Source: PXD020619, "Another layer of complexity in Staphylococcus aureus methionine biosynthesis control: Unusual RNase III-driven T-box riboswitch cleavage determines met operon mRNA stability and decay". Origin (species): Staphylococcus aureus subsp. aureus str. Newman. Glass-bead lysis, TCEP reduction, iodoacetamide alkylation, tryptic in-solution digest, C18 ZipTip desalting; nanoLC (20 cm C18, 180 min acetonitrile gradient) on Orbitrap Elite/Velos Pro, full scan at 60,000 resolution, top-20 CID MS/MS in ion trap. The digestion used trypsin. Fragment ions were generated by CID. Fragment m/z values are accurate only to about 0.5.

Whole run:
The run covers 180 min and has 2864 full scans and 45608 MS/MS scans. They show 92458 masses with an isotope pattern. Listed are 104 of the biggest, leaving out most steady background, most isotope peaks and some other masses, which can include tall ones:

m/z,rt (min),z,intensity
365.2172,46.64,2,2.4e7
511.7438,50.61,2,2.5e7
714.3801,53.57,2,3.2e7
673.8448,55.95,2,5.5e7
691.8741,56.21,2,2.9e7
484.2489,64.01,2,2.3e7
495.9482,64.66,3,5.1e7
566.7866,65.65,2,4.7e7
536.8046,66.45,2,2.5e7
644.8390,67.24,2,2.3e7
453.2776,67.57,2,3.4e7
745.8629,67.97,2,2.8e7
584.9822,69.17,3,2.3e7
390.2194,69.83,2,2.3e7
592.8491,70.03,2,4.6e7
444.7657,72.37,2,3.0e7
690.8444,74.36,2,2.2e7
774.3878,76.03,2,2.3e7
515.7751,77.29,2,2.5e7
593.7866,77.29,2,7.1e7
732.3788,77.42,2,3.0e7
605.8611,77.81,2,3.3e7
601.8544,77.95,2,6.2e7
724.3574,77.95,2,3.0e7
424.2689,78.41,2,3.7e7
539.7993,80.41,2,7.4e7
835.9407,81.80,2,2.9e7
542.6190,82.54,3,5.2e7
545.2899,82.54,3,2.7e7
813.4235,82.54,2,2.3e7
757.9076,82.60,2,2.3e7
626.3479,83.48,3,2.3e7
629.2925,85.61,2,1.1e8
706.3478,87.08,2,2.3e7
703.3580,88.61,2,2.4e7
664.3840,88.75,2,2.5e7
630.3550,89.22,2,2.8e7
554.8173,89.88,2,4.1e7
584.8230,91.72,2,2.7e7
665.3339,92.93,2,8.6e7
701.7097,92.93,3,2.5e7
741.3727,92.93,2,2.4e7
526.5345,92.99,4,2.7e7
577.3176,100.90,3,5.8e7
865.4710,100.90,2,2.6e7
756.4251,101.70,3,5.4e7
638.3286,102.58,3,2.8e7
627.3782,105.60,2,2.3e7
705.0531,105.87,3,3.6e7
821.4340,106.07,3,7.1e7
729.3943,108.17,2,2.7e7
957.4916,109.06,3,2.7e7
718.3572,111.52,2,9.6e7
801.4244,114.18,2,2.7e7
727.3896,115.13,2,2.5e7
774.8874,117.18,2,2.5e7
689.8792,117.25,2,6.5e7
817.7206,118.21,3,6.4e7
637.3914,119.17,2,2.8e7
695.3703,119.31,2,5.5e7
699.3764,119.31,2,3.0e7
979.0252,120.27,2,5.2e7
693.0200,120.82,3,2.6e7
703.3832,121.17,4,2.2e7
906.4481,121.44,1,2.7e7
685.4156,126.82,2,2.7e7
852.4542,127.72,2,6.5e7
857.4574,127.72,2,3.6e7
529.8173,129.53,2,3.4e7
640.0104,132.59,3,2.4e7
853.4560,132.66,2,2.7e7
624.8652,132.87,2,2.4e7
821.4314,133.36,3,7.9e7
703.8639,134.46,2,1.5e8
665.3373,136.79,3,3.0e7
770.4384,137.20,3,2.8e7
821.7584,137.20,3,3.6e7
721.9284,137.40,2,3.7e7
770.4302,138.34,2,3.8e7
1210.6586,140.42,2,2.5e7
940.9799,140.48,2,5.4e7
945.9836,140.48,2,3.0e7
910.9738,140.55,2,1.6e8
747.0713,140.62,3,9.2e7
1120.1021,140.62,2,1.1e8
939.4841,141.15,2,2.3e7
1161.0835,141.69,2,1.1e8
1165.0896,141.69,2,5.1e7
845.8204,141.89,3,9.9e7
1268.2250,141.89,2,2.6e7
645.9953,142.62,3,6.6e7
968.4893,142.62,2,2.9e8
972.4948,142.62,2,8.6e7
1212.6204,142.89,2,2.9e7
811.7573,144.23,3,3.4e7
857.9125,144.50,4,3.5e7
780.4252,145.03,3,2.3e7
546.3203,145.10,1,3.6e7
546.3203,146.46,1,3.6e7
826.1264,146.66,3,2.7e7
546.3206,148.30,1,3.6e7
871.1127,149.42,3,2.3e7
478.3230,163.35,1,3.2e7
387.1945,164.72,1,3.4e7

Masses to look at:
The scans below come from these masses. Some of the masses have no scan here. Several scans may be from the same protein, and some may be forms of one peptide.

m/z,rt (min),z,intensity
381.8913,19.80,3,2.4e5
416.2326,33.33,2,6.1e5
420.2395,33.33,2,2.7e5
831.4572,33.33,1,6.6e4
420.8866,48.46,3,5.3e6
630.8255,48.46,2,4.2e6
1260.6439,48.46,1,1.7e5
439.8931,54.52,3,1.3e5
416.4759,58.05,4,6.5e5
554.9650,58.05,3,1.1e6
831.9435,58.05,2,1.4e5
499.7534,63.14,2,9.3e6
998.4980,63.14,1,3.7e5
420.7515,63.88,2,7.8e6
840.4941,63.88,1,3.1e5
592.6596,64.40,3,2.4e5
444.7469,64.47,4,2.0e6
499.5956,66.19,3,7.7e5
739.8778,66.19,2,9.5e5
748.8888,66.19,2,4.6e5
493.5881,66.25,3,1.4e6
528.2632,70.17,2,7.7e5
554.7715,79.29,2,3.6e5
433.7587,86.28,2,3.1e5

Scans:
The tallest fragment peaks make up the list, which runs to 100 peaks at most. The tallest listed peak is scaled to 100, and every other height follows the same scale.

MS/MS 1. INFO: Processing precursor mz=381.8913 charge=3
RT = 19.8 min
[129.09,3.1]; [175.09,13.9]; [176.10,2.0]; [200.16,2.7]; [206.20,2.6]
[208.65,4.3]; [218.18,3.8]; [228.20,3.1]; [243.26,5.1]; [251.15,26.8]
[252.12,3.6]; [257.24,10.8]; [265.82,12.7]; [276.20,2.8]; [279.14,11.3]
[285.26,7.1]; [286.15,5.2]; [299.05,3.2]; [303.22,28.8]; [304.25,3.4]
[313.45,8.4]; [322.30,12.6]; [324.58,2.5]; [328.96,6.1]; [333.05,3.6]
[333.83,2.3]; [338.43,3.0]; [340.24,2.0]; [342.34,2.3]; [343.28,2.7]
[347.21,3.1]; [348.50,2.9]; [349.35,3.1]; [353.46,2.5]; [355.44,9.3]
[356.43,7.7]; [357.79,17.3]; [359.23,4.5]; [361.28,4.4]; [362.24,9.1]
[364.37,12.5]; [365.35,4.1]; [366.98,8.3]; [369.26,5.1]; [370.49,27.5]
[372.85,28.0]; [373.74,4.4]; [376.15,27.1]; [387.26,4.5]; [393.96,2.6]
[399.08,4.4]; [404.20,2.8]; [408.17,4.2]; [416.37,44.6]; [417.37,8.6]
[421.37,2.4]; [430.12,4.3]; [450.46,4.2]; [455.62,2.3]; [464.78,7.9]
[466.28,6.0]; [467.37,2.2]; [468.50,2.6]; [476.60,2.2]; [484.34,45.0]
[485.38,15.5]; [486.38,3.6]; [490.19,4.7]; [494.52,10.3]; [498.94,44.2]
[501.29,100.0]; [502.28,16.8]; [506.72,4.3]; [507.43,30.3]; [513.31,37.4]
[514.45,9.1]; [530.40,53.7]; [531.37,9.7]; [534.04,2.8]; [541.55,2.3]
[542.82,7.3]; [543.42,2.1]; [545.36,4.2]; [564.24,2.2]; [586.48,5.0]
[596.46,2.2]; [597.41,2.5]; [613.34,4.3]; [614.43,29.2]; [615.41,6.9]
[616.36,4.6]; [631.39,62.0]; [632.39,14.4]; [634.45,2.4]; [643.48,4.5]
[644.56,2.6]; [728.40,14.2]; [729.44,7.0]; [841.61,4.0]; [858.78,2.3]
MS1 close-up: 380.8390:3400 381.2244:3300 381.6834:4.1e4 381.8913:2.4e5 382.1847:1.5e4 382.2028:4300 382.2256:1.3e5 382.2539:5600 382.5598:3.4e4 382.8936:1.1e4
Proposed sequence: RETNLNIKR (very strong, 99%)
Protein: Small ribosomal subunit protein uS13 (rpsM, A6QJ68)
Labelled peaks: 501.29 = b4, 530.40 = y4, 416.37 = y3, 513.31 = y4-NH3, 614.43 = b5, 303.22 = y2, 376.15 = prec-H2O+++, 251.15 = b4++, 502.28 = b4 13C, 728.40 = b6, 175.09 = y1, 265.82 = y4++, 322.30 = y5++, 494.52 = y8++, 531.37 = y4 13C, 514.45 = y4-NH3 13C, 417.37 = y3 13C, 729.44 = b6 13C, 615.41 = b5 13C, 369.26 = b3-H2O, 643.48 = y5, 359.23 = a3, 387.26 = b3

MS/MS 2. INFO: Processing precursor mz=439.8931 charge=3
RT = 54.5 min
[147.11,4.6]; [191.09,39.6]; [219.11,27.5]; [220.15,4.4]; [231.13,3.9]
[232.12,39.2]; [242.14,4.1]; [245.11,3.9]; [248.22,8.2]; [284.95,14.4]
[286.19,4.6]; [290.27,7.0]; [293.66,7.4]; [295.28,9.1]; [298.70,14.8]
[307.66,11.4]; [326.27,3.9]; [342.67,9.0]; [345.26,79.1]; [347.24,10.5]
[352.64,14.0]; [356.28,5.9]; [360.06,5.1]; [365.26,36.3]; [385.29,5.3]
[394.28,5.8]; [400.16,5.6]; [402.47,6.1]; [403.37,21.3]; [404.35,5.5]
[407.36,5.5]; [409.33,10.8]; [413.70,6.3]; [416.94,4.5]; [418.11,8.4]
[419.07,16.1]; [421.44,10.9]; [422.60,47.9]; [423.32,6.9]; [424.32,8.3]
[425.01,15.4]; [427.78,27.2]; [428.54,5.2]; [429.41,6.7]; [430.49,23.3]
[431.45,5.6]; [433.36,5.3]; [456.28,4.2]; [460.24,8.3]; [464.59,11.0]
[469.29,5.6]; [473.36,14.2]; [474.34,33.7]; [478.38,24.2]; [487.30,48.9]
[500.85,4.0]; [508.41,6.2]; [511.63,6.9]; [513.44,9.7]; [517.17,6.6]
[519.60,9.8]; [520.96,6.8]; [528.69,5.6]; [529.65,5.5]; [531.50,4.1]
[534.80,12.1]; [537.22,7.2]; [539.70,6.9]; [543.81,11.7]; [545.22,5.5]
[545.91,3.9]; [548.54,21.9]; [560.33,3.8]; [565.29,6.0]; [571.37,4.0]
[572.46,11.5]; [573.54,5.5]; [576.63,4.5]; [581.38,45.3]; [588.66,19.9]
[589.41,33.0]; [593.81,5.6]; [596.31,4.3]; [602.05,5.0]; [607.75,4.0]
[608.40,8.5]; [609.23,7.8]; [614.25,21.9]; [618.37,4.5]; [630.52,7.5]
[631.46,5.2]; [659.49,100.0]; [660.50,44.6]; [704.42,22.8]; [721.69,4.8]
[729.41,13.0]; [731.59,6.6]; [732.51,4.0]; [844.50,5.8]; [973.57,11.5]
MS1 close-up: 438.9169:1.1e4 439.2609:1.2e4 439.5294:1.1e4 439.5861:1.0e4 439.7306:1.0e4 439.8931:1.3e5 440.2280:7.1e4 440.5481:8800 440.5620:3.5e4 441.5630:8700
Proposed sequence: [Carbamidomethyl]-VKDLTDDELGR (moderate, 75%)
Protein: Small ribosomal subunit protein uS13 (rpsM, A6QJ68), if the peptide is right
Labelled peaks: 345.26 = y3, 487.30 = b8++, 422.60 = b7++, 581.38 = y10++, 232.12 = y2, 365.26 = b6++, 474.34 = y4, 589.41 = y5, 478.38 = b8-H2O++, 704.42 = y6, 614.25 = b5, 403.37 = y7++, 298.70 = b5-H2O++, 352.64 = y6++, 729.41 = b6, 534.80 = b9-H2O++, 543.81 = b9++, 973.57 = b8, 572.46 = b10++ or y10-H2O++, 307.66 = b5++, 513.44 = b4, 295.28 = y5++, 844.50 = b7, 400.16 = b3, 456.28 = y4-H2O

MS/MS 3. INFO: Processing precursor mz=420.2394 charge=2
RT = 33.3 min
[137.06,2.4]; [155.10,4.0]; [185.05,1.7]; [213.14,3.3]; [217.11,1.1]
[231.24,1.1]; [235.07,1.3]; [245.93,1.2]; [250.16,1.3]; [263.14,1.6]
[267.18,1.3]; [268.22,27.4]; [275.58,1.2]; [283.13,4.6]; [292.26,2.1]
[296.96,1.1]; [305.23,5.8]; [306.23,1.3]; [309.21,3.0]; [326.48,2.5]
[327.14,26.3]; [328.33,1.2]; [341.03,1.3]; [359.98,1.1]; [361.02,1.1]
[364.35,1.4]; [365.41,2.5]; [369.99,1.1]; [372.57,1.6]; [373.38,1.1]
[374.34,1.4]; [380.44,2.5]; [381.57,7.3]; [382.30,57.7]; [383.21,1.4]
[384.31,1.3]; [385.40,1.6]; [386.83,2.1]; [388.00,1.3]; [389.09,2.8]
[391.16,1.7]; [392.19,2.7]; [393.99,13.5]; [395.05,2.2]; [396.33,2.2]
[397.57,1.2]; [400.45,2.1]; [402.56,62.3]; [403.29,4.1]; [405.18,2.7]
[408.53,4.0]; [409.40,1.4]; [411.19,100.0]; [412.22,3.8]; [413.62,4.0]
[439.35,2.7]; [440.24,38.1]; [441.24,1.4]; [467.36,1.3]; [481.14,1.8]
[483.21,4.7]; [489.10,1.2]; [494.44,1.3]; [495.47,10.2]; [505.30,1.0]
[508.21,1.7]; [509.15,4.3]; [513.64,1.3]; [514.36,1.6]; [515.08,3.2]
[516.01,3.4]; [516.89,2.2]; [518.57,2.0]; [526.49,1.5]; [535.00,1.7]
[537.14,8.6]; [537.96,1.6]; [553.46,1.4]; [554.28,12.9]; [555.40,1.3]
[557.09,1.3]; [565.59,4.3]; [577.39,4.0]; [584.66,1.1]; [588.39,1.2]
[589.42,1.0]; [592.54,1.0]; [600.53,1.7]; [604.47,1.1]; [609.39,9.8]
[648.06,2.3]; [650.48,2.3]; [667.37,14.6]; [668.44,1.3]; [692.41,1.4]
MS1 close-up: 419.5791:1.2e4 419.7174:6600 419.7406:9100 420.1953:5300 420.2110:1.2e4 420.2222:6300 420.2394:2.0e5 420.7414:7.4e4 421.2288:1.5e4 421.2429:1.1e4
Proposed sequence: ETNLNIK[Label:13C(6)15N(2)] (very strong, 99%)
Protein: Small ribosomal subunit protein uS13 (rpsM, A6QJ68)
Labelled peaks: 411.19 = prec-H2O++, 382.30 = y3, 440.24 = b4-H2O, 268.22 = y2, 327.14 = b3-H2O, 667.37 = b6-H2O, 554.28 = b5-H2O, 495.47 = y4, 609.39 = y5, 305.23 = y5++, 155.10 = y1, 213.14 = b2-H2O, 383.21 = y3 13C, 555.40 = b5-H2O 13C, 668.44 = b6-H2O 13C

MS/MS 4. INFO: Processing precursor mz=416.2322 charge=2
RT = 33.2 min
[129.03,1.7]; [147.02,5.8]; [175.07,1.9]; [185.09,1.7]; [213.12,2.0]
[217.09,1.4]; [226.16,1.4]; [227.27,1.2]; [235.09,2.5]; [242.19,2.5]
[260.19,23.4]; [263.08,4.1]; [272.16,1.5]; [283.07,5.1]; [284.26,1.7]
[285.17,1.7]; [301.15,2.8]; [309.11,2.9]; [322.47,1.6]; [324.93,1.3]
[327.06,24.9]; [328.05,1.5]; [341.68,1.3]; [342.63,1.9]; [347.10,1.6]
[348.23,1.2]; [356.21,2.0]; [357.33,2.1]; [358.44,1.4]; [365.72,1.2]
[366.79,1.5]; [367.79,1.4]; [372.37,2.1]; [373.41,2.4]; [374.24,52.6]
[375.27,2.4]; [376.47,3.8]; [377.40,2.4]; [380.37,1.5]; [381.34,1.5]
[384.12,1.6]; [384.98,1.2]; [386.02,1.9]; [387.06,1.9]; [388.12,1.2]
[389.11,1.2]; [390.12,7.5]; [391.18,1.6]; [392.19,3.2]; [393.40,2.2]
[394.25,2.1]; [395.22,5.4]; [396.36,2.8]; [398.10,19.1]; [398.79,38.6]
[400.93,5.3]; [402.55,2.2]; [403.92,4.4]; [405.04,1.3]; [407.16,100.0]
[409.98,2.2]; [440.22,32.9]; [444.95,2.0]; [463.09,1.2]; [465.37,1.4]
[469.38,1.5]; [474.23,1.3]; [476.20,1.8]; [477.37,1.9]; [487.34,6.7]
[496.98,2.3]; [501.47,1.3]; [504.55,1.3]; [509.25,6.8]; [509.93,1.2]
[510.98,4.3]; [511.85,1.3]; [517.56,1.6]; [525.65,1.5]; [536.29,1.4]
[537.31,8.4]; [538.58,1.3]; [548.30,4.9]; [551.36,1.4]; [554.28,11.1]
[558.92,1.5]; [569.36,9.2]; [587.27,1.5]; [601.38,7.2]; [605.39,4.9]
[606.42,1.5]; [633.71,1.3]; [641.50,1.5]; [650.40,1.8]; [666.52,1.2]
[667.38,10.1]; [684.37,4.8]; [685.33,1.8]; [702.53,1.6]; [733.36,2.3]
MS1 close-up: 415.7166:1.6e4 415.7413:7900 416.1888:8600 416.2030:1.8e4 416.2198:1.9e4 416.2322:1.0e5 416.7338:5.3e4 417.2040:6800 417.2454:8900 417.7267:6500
Against scan 3, the neutral mass is about 8.01 Da lighter. Moved by the same mass: scan 3's y1 to 147.02, y2 to 260.19, y3 to 374.24, y4 to 487.34, y5 to 601.38.
Proposed sequence: ETNLNIK (very strong, 99%)
Protein: Small ribosomal subunit protein uS13 (rpsM, A6QJ68)
Labelled peaks: 407.16 = prec-H2O++, 374.24 = y3, 440.22 = b4-H2O, 327.06 = b3-H2O, 260.19 = y2, 554.28 = b5-H2O, 667.38 = b6-H2O, 601.38 = y5, 487.34 = y4, 147.02 = y1, 684.37 = y6-H2O, 301.15 = y5++, 242.19 = y2-H2O, 375.27 = y3 13C, 356.21 = y3-H2O, 213.12 = b2-H2O

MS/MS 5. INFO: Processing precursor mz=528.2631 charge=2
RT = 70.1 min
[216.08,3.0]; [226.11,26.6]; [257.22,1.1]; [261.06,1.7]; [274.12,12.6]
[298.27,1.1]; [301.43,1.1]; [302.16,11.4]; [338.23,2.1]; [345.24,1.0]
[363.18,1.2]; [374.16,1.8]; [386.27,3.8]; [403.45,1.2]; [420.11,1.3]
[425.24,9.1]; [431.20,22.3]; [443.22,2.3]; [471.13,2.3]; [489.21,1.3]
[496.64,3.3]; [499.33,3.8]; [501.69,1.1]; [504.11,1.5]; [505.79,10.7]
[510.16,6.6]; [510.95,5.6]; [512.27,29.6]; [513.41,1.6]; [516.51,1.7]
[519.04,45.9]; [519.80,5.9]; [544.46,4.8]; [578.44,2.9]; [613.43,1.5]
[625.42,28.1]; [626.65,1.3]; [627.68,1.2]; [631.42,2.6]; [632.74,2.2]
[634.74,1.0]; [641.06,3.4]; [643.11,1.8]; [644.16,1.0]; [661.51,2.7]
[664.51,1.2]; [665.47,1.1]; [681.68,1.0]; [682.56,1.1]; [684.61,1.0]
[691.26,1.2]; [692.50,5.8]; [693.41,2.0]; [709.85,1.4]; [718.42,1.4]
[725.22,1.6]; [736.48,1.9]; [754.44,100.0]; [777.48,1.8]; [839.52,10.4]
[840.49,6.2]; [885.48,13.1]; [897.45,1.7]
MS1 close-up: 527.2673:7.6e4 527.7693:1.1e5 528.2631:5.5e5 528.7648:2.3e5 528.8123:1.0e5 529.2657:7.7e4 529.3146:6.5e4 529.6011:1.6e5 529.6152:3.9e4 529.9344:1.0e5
Proposed sequence: [Carbamidomethyl]-LMEISSYR (strong, 85%)
Protein: Small ribosomal subunit protein uS13 (rpsM, A6QJ68)
Labelled peaks: 754.44 = y6, 519.04 = prec-H2O++, 512.27 = y4, 625.42 = y5, 431.20 = b3, 885.48 = y7, 274.12 = a2, 302.16 = b2, 425.24 = y3, 544.46 = b4, 631.42 = b5, 443.22 = y7++, 338.23 = y2, 513.41 = y4 13C

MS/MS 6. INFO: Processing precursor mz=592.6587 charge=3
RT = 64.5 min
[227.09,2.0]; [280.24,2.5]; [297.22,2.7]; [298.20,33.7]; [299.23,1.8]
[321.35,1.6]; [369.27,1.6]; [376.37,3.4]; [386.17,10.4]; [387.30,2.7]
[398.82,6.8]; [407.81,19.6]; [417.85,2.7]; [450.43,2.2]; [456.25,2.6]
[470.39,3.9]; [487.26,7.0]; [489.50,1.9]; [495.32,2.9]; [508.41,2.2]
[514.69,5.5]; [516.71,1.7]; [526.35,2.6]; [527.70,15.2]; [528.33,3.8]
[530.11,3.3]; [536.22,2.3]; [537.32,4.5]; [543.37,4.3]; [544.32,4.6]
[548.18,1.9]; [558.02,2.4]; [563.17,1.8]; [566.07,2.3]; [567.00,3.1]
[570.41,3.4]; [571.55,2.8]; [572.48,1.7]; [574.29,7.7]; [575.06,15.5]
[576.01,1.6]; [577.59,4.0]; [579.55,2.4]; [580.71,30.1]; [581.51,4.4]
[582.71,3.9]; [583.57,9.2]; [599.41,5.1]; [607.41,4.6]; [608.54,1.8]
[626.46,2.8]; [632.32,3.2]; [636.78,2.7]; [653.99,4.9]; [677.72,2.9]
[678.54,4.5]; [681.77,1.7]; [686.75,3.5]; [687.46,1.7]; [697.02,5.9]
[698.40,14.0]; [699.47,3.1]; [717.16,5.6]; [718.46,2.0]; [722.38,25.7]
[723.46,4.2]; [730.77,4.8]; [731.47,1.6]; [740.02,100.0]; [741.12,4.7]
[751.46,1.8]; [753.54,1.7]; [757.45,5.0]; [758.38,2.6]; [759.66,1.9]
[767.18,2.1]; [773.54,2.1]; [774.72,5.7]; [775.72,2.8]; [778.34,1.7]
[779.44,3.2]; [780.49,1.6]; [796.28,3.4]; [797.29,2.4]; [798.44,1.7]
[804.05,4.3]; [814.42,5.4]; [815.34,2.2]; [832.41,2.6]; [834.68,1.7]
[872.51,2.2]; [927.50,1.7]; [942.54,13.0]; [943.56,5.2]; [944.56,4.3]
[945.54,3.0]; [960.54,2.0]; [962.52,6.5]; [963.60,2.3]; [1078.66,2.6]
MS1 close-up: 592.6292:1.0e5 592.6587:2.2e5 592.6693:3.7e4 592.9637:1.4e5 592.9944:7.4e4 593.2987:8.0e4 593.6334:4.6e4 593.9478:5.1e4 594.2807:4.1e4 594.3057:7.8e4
Proposed sequence: IR[Label:13C(6)15N(4)]EVVDGYK[Label:13C(6)15N(2)]VEGDLR[Label:13C(6)15N(4)] (very strong, 99%)
Protein: Small ribosomal subunit protein uS13 (rpsM, A6QJ68)
Labelled peaks: 740.02 = b13++, 298.20 = y2, 580.71 = b10-H2O++ or b10-NH3++, 722.38 = b6, 527.70 = y9++, 698.40 = y6, 942.54 = b8, 943.56 = b8 13C, 599.41 = y5, 607.41 = b5, 723.46 = b6 13C, 779.44 = b7, 699.47 = y6 13C, 1078.66 = b9, 508.41 = b4, 608.54 = b5 13C, 780.49 = b7 13C

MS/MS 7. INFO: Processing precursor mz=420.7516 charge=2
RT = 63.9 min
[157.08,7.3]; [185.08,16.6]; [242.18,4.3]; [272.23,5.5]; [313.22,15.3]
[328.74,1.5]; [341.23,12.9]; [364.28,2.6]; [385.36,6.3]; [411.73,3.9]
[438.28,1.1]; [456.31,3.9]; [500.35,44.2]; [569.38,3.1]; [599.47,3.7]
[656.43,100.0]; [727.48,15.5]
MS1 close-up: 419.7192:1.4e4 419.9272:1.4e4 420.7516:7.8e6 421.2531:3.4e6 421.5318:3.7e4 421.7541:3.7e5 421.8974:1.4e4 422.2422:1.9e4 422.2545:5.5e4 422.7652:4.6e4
Proposed sequence: IAGVDIPR (very strong, 99%)
Protein: Small ribosomal subunit protein uS13 (rpsM, A6QJ68)
Labelled peaks: 656.43 = y6, 500.35 = y4, 185.08 = b2, 727.48 = y7, 313.22 = a4, 341.23 = b4, 385.36 = y3, 272.23 = y2, 242.18 = b3, 456.31 = b5, 411.73 = prec-H2O++, 599.47 = y5, 569.38 = b6, 364.28 = y7++, 438.28 = b5-H2O

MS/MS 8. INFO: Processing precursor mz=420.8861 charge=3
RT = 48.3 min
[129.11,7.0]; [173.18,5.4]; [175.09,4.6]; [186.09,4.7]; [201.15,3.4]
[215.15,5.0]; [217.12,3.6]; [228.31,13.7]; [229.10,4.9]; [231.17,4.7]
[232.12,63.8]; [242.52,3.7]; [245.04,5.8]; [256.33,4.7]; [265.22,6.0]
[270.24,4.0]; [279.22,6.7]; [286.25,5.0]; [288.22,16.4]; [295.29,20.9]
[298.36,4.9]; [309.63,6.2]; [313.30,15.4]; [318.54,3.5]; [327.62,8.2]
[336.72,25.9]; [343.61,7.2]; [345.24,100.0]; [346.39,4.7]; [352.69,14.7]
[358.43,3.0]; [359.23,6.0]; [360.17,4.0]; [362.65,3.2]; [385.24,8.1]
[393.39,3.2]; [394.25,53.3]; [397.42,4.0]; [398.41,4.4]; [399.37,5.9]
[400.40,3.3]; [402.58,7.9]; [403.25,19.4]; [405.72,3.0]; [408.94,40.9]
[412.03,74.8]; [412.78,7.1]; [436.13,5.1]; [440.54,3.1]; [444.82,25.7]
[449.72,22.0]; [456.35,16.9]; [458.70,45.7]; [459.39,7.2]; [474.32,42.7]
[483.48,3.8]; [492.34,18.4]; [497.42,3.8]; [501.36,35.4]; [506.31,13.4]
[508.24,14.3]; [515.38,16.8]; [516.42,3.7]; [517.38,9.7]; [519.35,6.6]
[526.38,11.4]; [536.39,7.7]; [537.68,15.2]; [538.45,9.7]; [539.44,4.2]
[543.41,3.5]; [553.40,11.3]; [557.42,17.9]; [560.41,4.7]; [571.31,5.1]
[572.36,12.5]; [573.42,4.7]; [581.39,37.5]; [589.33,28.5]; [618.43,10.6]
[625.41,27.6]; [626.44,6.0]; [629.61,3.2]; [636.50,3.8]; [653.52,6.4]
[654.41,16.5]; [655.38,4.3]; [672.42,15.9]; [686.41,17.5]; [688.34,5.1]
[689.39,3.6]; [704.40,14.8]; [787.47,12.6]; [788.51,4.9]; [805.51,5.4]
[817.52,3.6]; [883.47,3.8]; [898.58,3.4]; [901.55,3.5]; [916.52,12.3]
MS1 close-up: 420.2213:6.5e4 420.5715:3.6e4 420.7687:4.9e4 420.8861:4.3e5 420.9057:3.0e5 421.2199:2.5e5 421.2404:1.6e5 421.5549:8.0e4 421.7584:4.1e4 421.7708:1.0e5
Proposed sequence: VKDLTDDELGR (very strong, 99%)
Protein: Small ribosomal subunit protein uS13 (rpsM, A6QJ68)
Labelled peaks: 345.24 = y3, 232.12 = y2, 394.25 = b7++, 458.70 = b8++, 474.32 = y4, 581.39 = y10++, 589.33 = y5, 336.72 = b6++, 449.72 = b8-H2O++, 295.29 = y5++, 403.25 = y7++, 557.42 = b5, 456.35 = b4, 515.38 = b9++, 654.41 = b6-H2O, 672.42 = b6, 704.40 = y6, 352.69 = y6++, 508.24 = y9-H2O++, 228.31 = b2, 506.31 = b9-H2O++, 787.47 = b7, 572.36 = y5-NH3 or y10-H2O++, 916.52 = b8, 517.38 = y9++, 385.24 = b7-H2O++, 279.22 = b5++, 805.51 = y7, 215.15 = y2-NH3, 788.51 = b7 13C, 175.09 = y1

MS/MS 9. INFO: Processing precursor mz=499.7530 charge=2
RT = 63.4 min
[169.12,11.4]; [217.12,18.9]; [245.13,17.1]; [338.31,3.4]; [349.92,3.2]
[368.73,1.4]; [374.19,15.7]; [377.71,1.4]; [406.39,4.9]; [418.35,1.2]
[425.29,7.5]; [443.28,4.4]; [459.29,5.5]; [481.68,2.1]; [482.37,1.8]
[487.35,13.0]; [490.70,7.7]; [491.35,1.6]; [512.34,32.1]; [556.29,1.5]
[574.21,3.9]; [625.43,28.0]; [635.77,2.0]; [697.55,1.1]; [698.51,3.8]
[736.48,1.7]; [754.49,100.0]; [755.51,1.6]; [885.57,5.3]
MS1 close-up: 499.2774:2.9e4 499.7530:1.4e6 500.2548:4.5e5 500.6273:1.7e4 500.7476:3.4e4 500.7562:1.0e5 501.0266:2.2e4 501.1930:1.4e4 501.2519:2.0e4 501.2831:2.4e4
Compared with scan 5, this peptide measures about 57.02 Da lighter. Recurring here: scan 5's y2, y3, y4, y5, y6, y7 and y7++. Moved by the same mass: scan 5's b2 to 245.13, b3 to 374.19, b4 to 487.35.
Proposed sequence: LMEISSYR (very strong, 99%)
Protein: Small ribosomal subunit protein uS13 (rpsM, A6QJ68)
Labelled peaks: 754.49 = y6, 512.34 = y4, 625.43 = y5, 217.12 = a2, 245.13 = b2, 374.19 = b3, 487.35 = b4, 490.70 = prec-H2O++, 425.29 = y3, 459.29 = a4, 885.57 = y7, 443.28 = y7++, 338.31 = y2, 736.48 = y6-H2O, 755.51 = y6 13C

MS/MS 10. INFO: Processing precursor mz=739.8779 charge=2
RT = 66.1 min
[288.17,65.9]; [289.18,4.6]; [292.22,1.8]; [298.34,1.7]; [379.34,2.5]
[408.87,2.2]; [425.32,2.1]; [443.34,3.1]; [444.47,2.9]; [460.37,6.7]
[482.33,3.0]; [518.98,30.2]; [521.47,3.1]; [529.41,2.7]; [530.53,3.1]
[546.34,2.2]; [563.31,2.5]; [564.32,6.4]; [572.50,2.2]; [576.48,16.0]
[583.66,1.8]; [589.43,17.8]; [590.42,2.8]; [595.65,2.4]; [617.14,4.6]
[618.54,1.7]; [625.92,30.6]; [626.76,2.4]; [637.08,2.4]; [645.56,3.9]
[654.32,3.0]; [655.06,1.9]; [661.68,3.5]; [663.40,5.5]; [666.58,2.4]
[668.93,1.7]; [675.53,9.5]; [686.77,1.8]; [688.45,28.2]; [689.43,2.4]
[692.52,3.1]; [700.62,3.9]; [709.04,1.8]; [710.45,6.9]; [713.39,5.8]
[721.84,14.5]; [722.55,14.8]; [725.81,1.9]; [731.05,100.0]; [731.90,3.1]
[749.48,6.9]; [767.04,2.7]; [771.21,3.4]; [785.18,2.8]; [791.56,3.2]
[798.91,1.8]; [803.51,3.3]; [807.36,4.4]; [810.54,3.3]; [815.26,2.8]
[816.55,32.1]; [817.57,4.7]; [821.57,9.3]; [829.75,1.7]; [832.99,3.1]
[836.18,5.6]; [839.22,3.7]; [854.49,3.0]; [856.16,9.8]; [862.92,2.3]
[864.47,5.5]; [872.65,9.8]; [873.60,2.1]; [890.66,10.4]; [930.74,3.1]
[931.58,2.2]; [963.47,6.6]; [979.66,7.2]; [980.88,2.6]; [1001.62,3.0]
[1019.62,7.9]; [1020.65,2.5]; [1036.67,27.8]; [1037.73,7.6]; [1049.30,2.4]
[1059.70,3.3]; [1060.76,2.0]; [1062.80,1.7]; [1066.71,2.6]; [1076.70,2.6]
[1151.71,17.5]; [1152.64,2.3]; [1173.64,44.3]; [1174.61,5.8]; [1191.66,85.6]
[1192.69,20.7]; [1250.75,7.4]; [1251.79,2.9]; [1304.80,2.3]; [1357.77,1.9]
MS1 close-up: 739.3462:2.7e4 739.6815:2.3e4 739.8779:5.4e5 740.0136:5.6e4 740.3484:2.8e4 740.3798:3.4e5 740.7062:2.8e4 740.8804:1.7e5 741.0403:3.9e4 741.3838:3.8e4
Proposed sequence: EVVDGYKVEGDLR (very strong, 99%)
Protein: Small ribosomal subunit protein uS13 (rpsM, A6QJ68)
Labelled peaks: 731.05 = prec-H2O++, 1191.66 = b11, 288.17 = y2, 1173.64 = b11-H2O, 816.55 = y7, 625.92 = y11++, 518.98 = y9++, 688.45 = y6, 1036.67 = y9, 1192.69 = b11 13C, 589.43 = y5, 1151.71 = y10, 576.48 = y10++, 890.66 = b8, 872.65 = b8-H2O, 675.53 = y12++, 1037.73 = y9 13C, 1250.75 = y11, 979.66 = y8, 460.37 = y4, 663.40 = b6, 817.57 = y7 13C, 1059.70 = b10-NH3, 791.56 = b7, 1001.62 = b9-H2O, 482.33 = b5-H2O, 1251.79 = y11 13C, 590.42 = y5 13C, 1076.70 = b10, 689.43 = y6 13C, 1304.80 = b12, 1152.64 = y10 13C, 408.87 = y7++, 425.32 = b4-H2O, 1060.76 = b10-NH3 13C

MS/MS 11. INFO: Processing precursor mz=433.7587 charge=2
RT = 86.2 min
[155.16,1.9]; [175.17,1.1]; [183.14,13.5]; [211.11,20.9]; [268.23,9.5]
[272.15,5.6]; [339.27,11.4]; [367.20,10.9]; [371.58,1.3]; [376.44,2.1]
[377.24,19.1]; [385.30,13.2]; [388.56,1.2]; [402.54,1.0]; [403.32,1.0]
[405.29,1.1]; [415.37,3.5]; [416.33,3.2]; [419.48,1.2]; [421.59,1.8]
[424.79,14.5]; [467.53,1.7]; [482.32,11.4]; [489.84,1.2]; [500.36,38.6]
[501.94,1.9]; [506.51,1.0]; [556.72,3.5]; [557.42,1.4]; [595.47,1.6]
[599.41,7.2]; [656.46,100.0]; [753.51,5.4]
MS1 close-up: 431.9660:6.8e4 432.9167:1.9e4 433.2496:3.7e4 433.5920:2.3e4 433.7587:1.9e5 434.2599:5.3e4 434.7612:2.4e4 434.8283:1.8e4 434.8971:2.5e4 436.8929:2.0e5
Proposed sequence: unassigned

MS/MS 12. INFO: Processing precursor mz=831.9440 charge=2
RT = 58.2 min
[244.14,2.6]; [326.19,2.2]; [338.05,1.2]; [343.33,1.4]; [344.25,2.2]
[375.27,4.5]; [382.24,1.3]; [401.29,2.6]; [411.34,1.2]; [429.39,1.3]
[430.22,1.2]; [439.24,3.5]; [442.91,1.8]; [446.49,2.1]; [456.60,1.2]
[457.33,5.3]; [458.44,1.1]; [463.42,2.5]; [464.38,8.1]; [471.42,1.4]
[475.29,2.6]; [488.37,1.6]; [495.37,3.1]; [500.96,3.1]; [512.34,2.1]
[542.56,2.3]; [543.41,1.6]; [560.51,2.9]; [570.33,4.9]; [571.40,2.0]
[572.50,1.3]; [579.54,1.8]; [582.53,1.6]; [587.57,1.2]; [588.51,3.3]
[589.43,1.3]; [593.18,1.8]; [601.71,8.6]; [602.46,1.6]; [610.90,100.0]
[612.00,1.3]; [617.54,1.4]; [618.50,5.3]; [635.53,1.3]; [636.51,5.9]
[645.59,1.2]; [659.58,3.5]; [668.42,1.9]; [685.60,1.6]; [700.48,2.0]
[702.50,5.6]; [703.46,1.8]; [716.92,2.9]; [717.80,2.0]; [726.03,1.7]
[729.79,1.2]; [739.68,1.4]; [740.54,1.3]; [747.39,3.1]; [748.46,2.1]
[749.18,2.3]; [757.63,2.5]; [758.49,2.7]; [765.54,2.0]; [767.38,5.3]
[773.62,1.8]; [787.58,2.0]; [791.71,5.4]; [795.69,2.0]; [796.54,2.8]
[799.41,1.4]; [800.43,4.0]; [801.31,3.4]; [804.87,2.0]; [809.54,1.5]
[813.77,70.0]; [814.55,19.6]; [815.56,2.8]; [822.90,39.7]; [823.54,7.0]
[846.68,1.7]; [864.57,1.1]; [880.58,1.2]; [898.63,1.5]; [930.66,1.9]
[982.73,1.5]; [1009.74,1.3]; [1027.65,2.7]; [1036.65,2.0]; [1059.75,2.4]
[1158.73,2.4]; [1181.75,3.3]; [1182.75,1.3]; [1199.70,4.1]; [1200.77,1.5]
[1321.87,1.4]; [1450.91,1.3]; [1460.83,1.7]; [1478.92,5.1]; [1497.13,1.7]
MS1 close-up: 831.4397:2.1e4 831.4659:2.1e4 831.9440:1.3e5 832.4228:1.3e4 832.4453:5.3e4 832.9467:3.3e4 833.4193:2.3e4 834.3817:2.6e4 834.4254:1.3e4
Proposed sequence: EVVDGYK[Label:13C(6)15N(2)]VEGDLR[Label:13C(6)15N(4)]R[Label:13C(6)15N(4)] (very strong, 99%)
Protein: Small ribosomal subunit protein uS13 (rpsM, A6QJ68)
Labelled peaks: 610.90 = y10++, 822.90 = prec-H2O++, 601.71 = y10-H2O++, 464.38 = y3, 636.51 = y5, 618.50 = y5-H2O, 1478.92 = b13, 1199.70 = b11, 1181.75 = b11-H2O, 500.96 = y8++, 1027.65 = b9, 446.49 = y3-H2O, 1200.77 = b11 13C, 1182.75 = b11-H2O 13C

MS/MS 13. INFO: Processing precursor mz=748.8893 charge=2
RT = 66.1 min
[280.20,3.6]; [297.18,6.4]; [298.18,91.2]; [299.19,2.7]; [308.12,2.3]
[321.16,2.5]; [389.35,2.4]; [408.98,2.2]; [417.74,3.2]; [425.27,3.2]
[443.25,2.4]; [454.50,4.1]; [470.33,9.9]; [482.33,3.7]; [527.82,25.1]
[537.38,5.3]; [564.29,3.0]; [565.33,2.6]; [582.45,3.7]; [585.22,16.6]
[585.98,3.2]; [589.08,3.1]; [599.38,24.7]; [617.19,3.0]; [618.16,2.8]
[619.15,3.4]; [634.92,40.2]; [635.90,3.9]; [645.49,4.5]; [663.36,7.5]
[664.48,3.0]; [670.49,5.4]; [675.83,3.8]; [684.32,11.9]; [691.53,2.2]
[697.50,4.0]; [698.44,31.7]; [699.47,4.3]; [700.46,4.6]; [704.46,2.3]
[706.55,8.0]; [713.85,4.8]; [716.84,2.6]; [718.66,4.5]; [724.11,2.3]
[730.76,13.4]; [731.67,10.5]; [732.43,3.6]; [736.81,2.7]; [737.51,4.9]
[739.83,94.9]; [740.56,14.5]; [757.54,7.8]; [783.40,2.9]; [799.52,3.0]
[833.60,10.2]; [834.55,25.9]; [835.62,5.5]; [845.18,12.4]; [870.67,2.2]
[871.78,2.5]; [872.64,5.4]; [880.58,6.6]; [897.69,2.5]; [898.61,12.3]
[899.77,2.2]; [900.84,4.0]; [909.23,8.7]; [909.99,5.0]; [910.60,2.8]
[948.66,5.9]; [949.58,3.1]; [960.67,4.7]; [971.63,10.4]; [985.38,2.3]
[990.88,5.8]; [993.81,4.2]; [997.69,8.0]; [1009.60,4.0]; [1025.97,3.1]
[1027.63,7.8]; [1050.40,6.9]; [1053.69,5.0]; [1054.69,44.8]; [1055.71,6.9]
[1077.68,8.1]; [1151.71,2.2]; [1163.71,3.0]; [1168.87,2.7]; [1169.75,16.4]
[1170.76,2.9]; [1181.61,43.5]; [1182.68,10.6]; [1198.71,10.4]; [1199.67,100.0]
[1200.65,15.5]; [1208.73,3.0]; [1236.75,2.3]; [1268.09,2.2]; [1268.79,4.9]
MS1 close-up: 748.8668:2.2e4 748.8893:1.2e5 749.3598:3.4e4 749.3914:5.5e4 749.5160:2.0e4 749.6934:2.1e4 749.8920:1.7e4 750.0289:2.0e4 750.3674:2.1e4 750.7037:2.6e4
Against scan 12, the neutral mass is about 166.11 Da lighter. Shared peaks include scan 12's b9 and b11. Shifted by that mass, divided by the ion's charge: scan 12's y3 to 298.18 (y2 here), y5 to 470.33 (y4 here), y10++ to 527.82 (y9++ here).
Proposed sequence: EVVDGYK[Label:13C(6)15N(2)]VEGDLR[Label:13C(6)15N(4)] (very strong, 99%)
Protein: Small ribosomal subunit protein uS13 (rpsM, A6QJ68)
Labelled peaks: 1199.67 = b11, 739.83 = prec-H2O++, 298.18 = y2, 1054.69 = y9, 1181.61 = b11-H2O, 634.92 = y11++, 698.44 = y6, 834.55 = y7, 527.82 = y9++, 599.38 = y5, 585.22 = y10++, 1169.75 = y10, 1200.65 = b11 13C, 898.61 = b8, 684.32 = y12++, 1182.68 = b11-H2O 13C, 470.33 = y4, 997.69 = y8, 1027.63 = b9, 663.36 = b6, 1055.71 = y9 13C, 880.58 = b8-H2O, 835.62 = y7 13C, 1268.79 = y11, 699.47 = y6 13C, 1009.60 = b9-H2O, 482.33 = b5-H2O, 425.27 = b4-H2O, 799.52 = b7, 664.48 = b6 13C, 1170.76 = y10 13C, 443.25 = b4, 1151.71 = y10-H2O, 899.77 = b8 13C

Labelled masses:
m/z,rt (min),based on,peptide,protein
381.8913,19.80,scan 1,RETNLNIKR,rpsM
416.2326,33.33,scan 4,ETNLNIK,rpsM
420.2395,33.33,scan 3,ETNLNIK[Label:13C(6)15N(2)],rpsM
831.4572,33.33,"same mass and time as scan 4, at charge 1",ETNLNIK,rpsM
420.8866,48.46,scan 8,VKDLTDDELGR,rpsM
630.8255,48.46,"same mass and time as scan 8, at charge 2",VKDLTDDELGR,rpsM
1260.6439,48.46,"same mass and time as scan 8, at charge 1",VKDLTDDELGR,rpsM
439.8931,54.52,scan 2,[Carbamidomethyl]-VKDLTDDELGR (uncertain),"rpsM, if the peptide is right"
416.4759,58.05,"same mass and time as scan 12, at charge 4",EVVDGYK[Label:13C(6)15N(2)]VEGDLR[Label:13C(6)15N(4)]R[Label:13C(6)15N(4)],rpsM
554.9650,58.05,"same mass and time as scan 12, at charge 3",EVVDGYK[Label:13C(6)15N(2)]VEGDLR[Label:13C(6)15N(4)]R[Label:13C(6)15N(4)],rpsM
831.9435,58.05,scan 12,EVVDGYK[Label:13C(6)15N(2)]VEGDLR[Label:13C(6)15N(4)]R[Label:13C(6)15N(4)],rpsM
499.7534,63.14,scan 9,LMEISSYR,rpsM
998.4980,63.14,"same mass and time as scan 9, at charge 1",LMEISSYR,rpsM
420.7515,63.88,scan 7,IAGVDIPR,rpsM
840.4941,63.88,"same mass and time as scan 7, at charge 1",IAGVDIPR,rpsM
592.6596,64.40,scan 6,IR[Label:13C(6)15N(4)]EVVDGYK[Label:13C(6)15N(2)]VEGDLR[Label:13C(6)15N(4)],rpsM
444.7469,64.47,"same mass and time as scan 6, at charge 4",IR[Label:13C(6)15N(4)]EVVDGYK[Label:13C(6)15N(2)]VEGDLR[Label:13C(6)15N(4)],rpsM
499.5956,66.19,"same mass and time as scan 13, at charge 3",EVVDGYK[Label:13C(6)15N(2)]VEGDLR[Label:13C(6)15N(4)],rpsM
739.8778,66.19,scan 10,EVVDGYKVEGDLR,rpsM
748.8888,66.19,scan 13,EVVDGYK[Label:13C(6)15N(2)]VEGDLR[Label:13C(6)15N(4)],rpsM
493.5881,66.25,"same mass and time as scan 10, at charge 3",EVVDGYKVEGDLR,rpsM
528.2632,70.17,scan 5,[Carbamidomethyl]-LMEISSYR,rpsM
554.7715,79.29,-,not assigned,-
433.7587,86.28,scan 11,not assigned,-

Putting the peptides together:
- Scans 1, 3, 4, 5, 6, 7, 8, 9, 10, 12 and 13: 8 peptides of Small ribosomal subunit protein uS13 (rpsM, A6QJ68). These scans cover residues 4-11 and 45-87 of its 121 residues. Scan 2 may belong here too.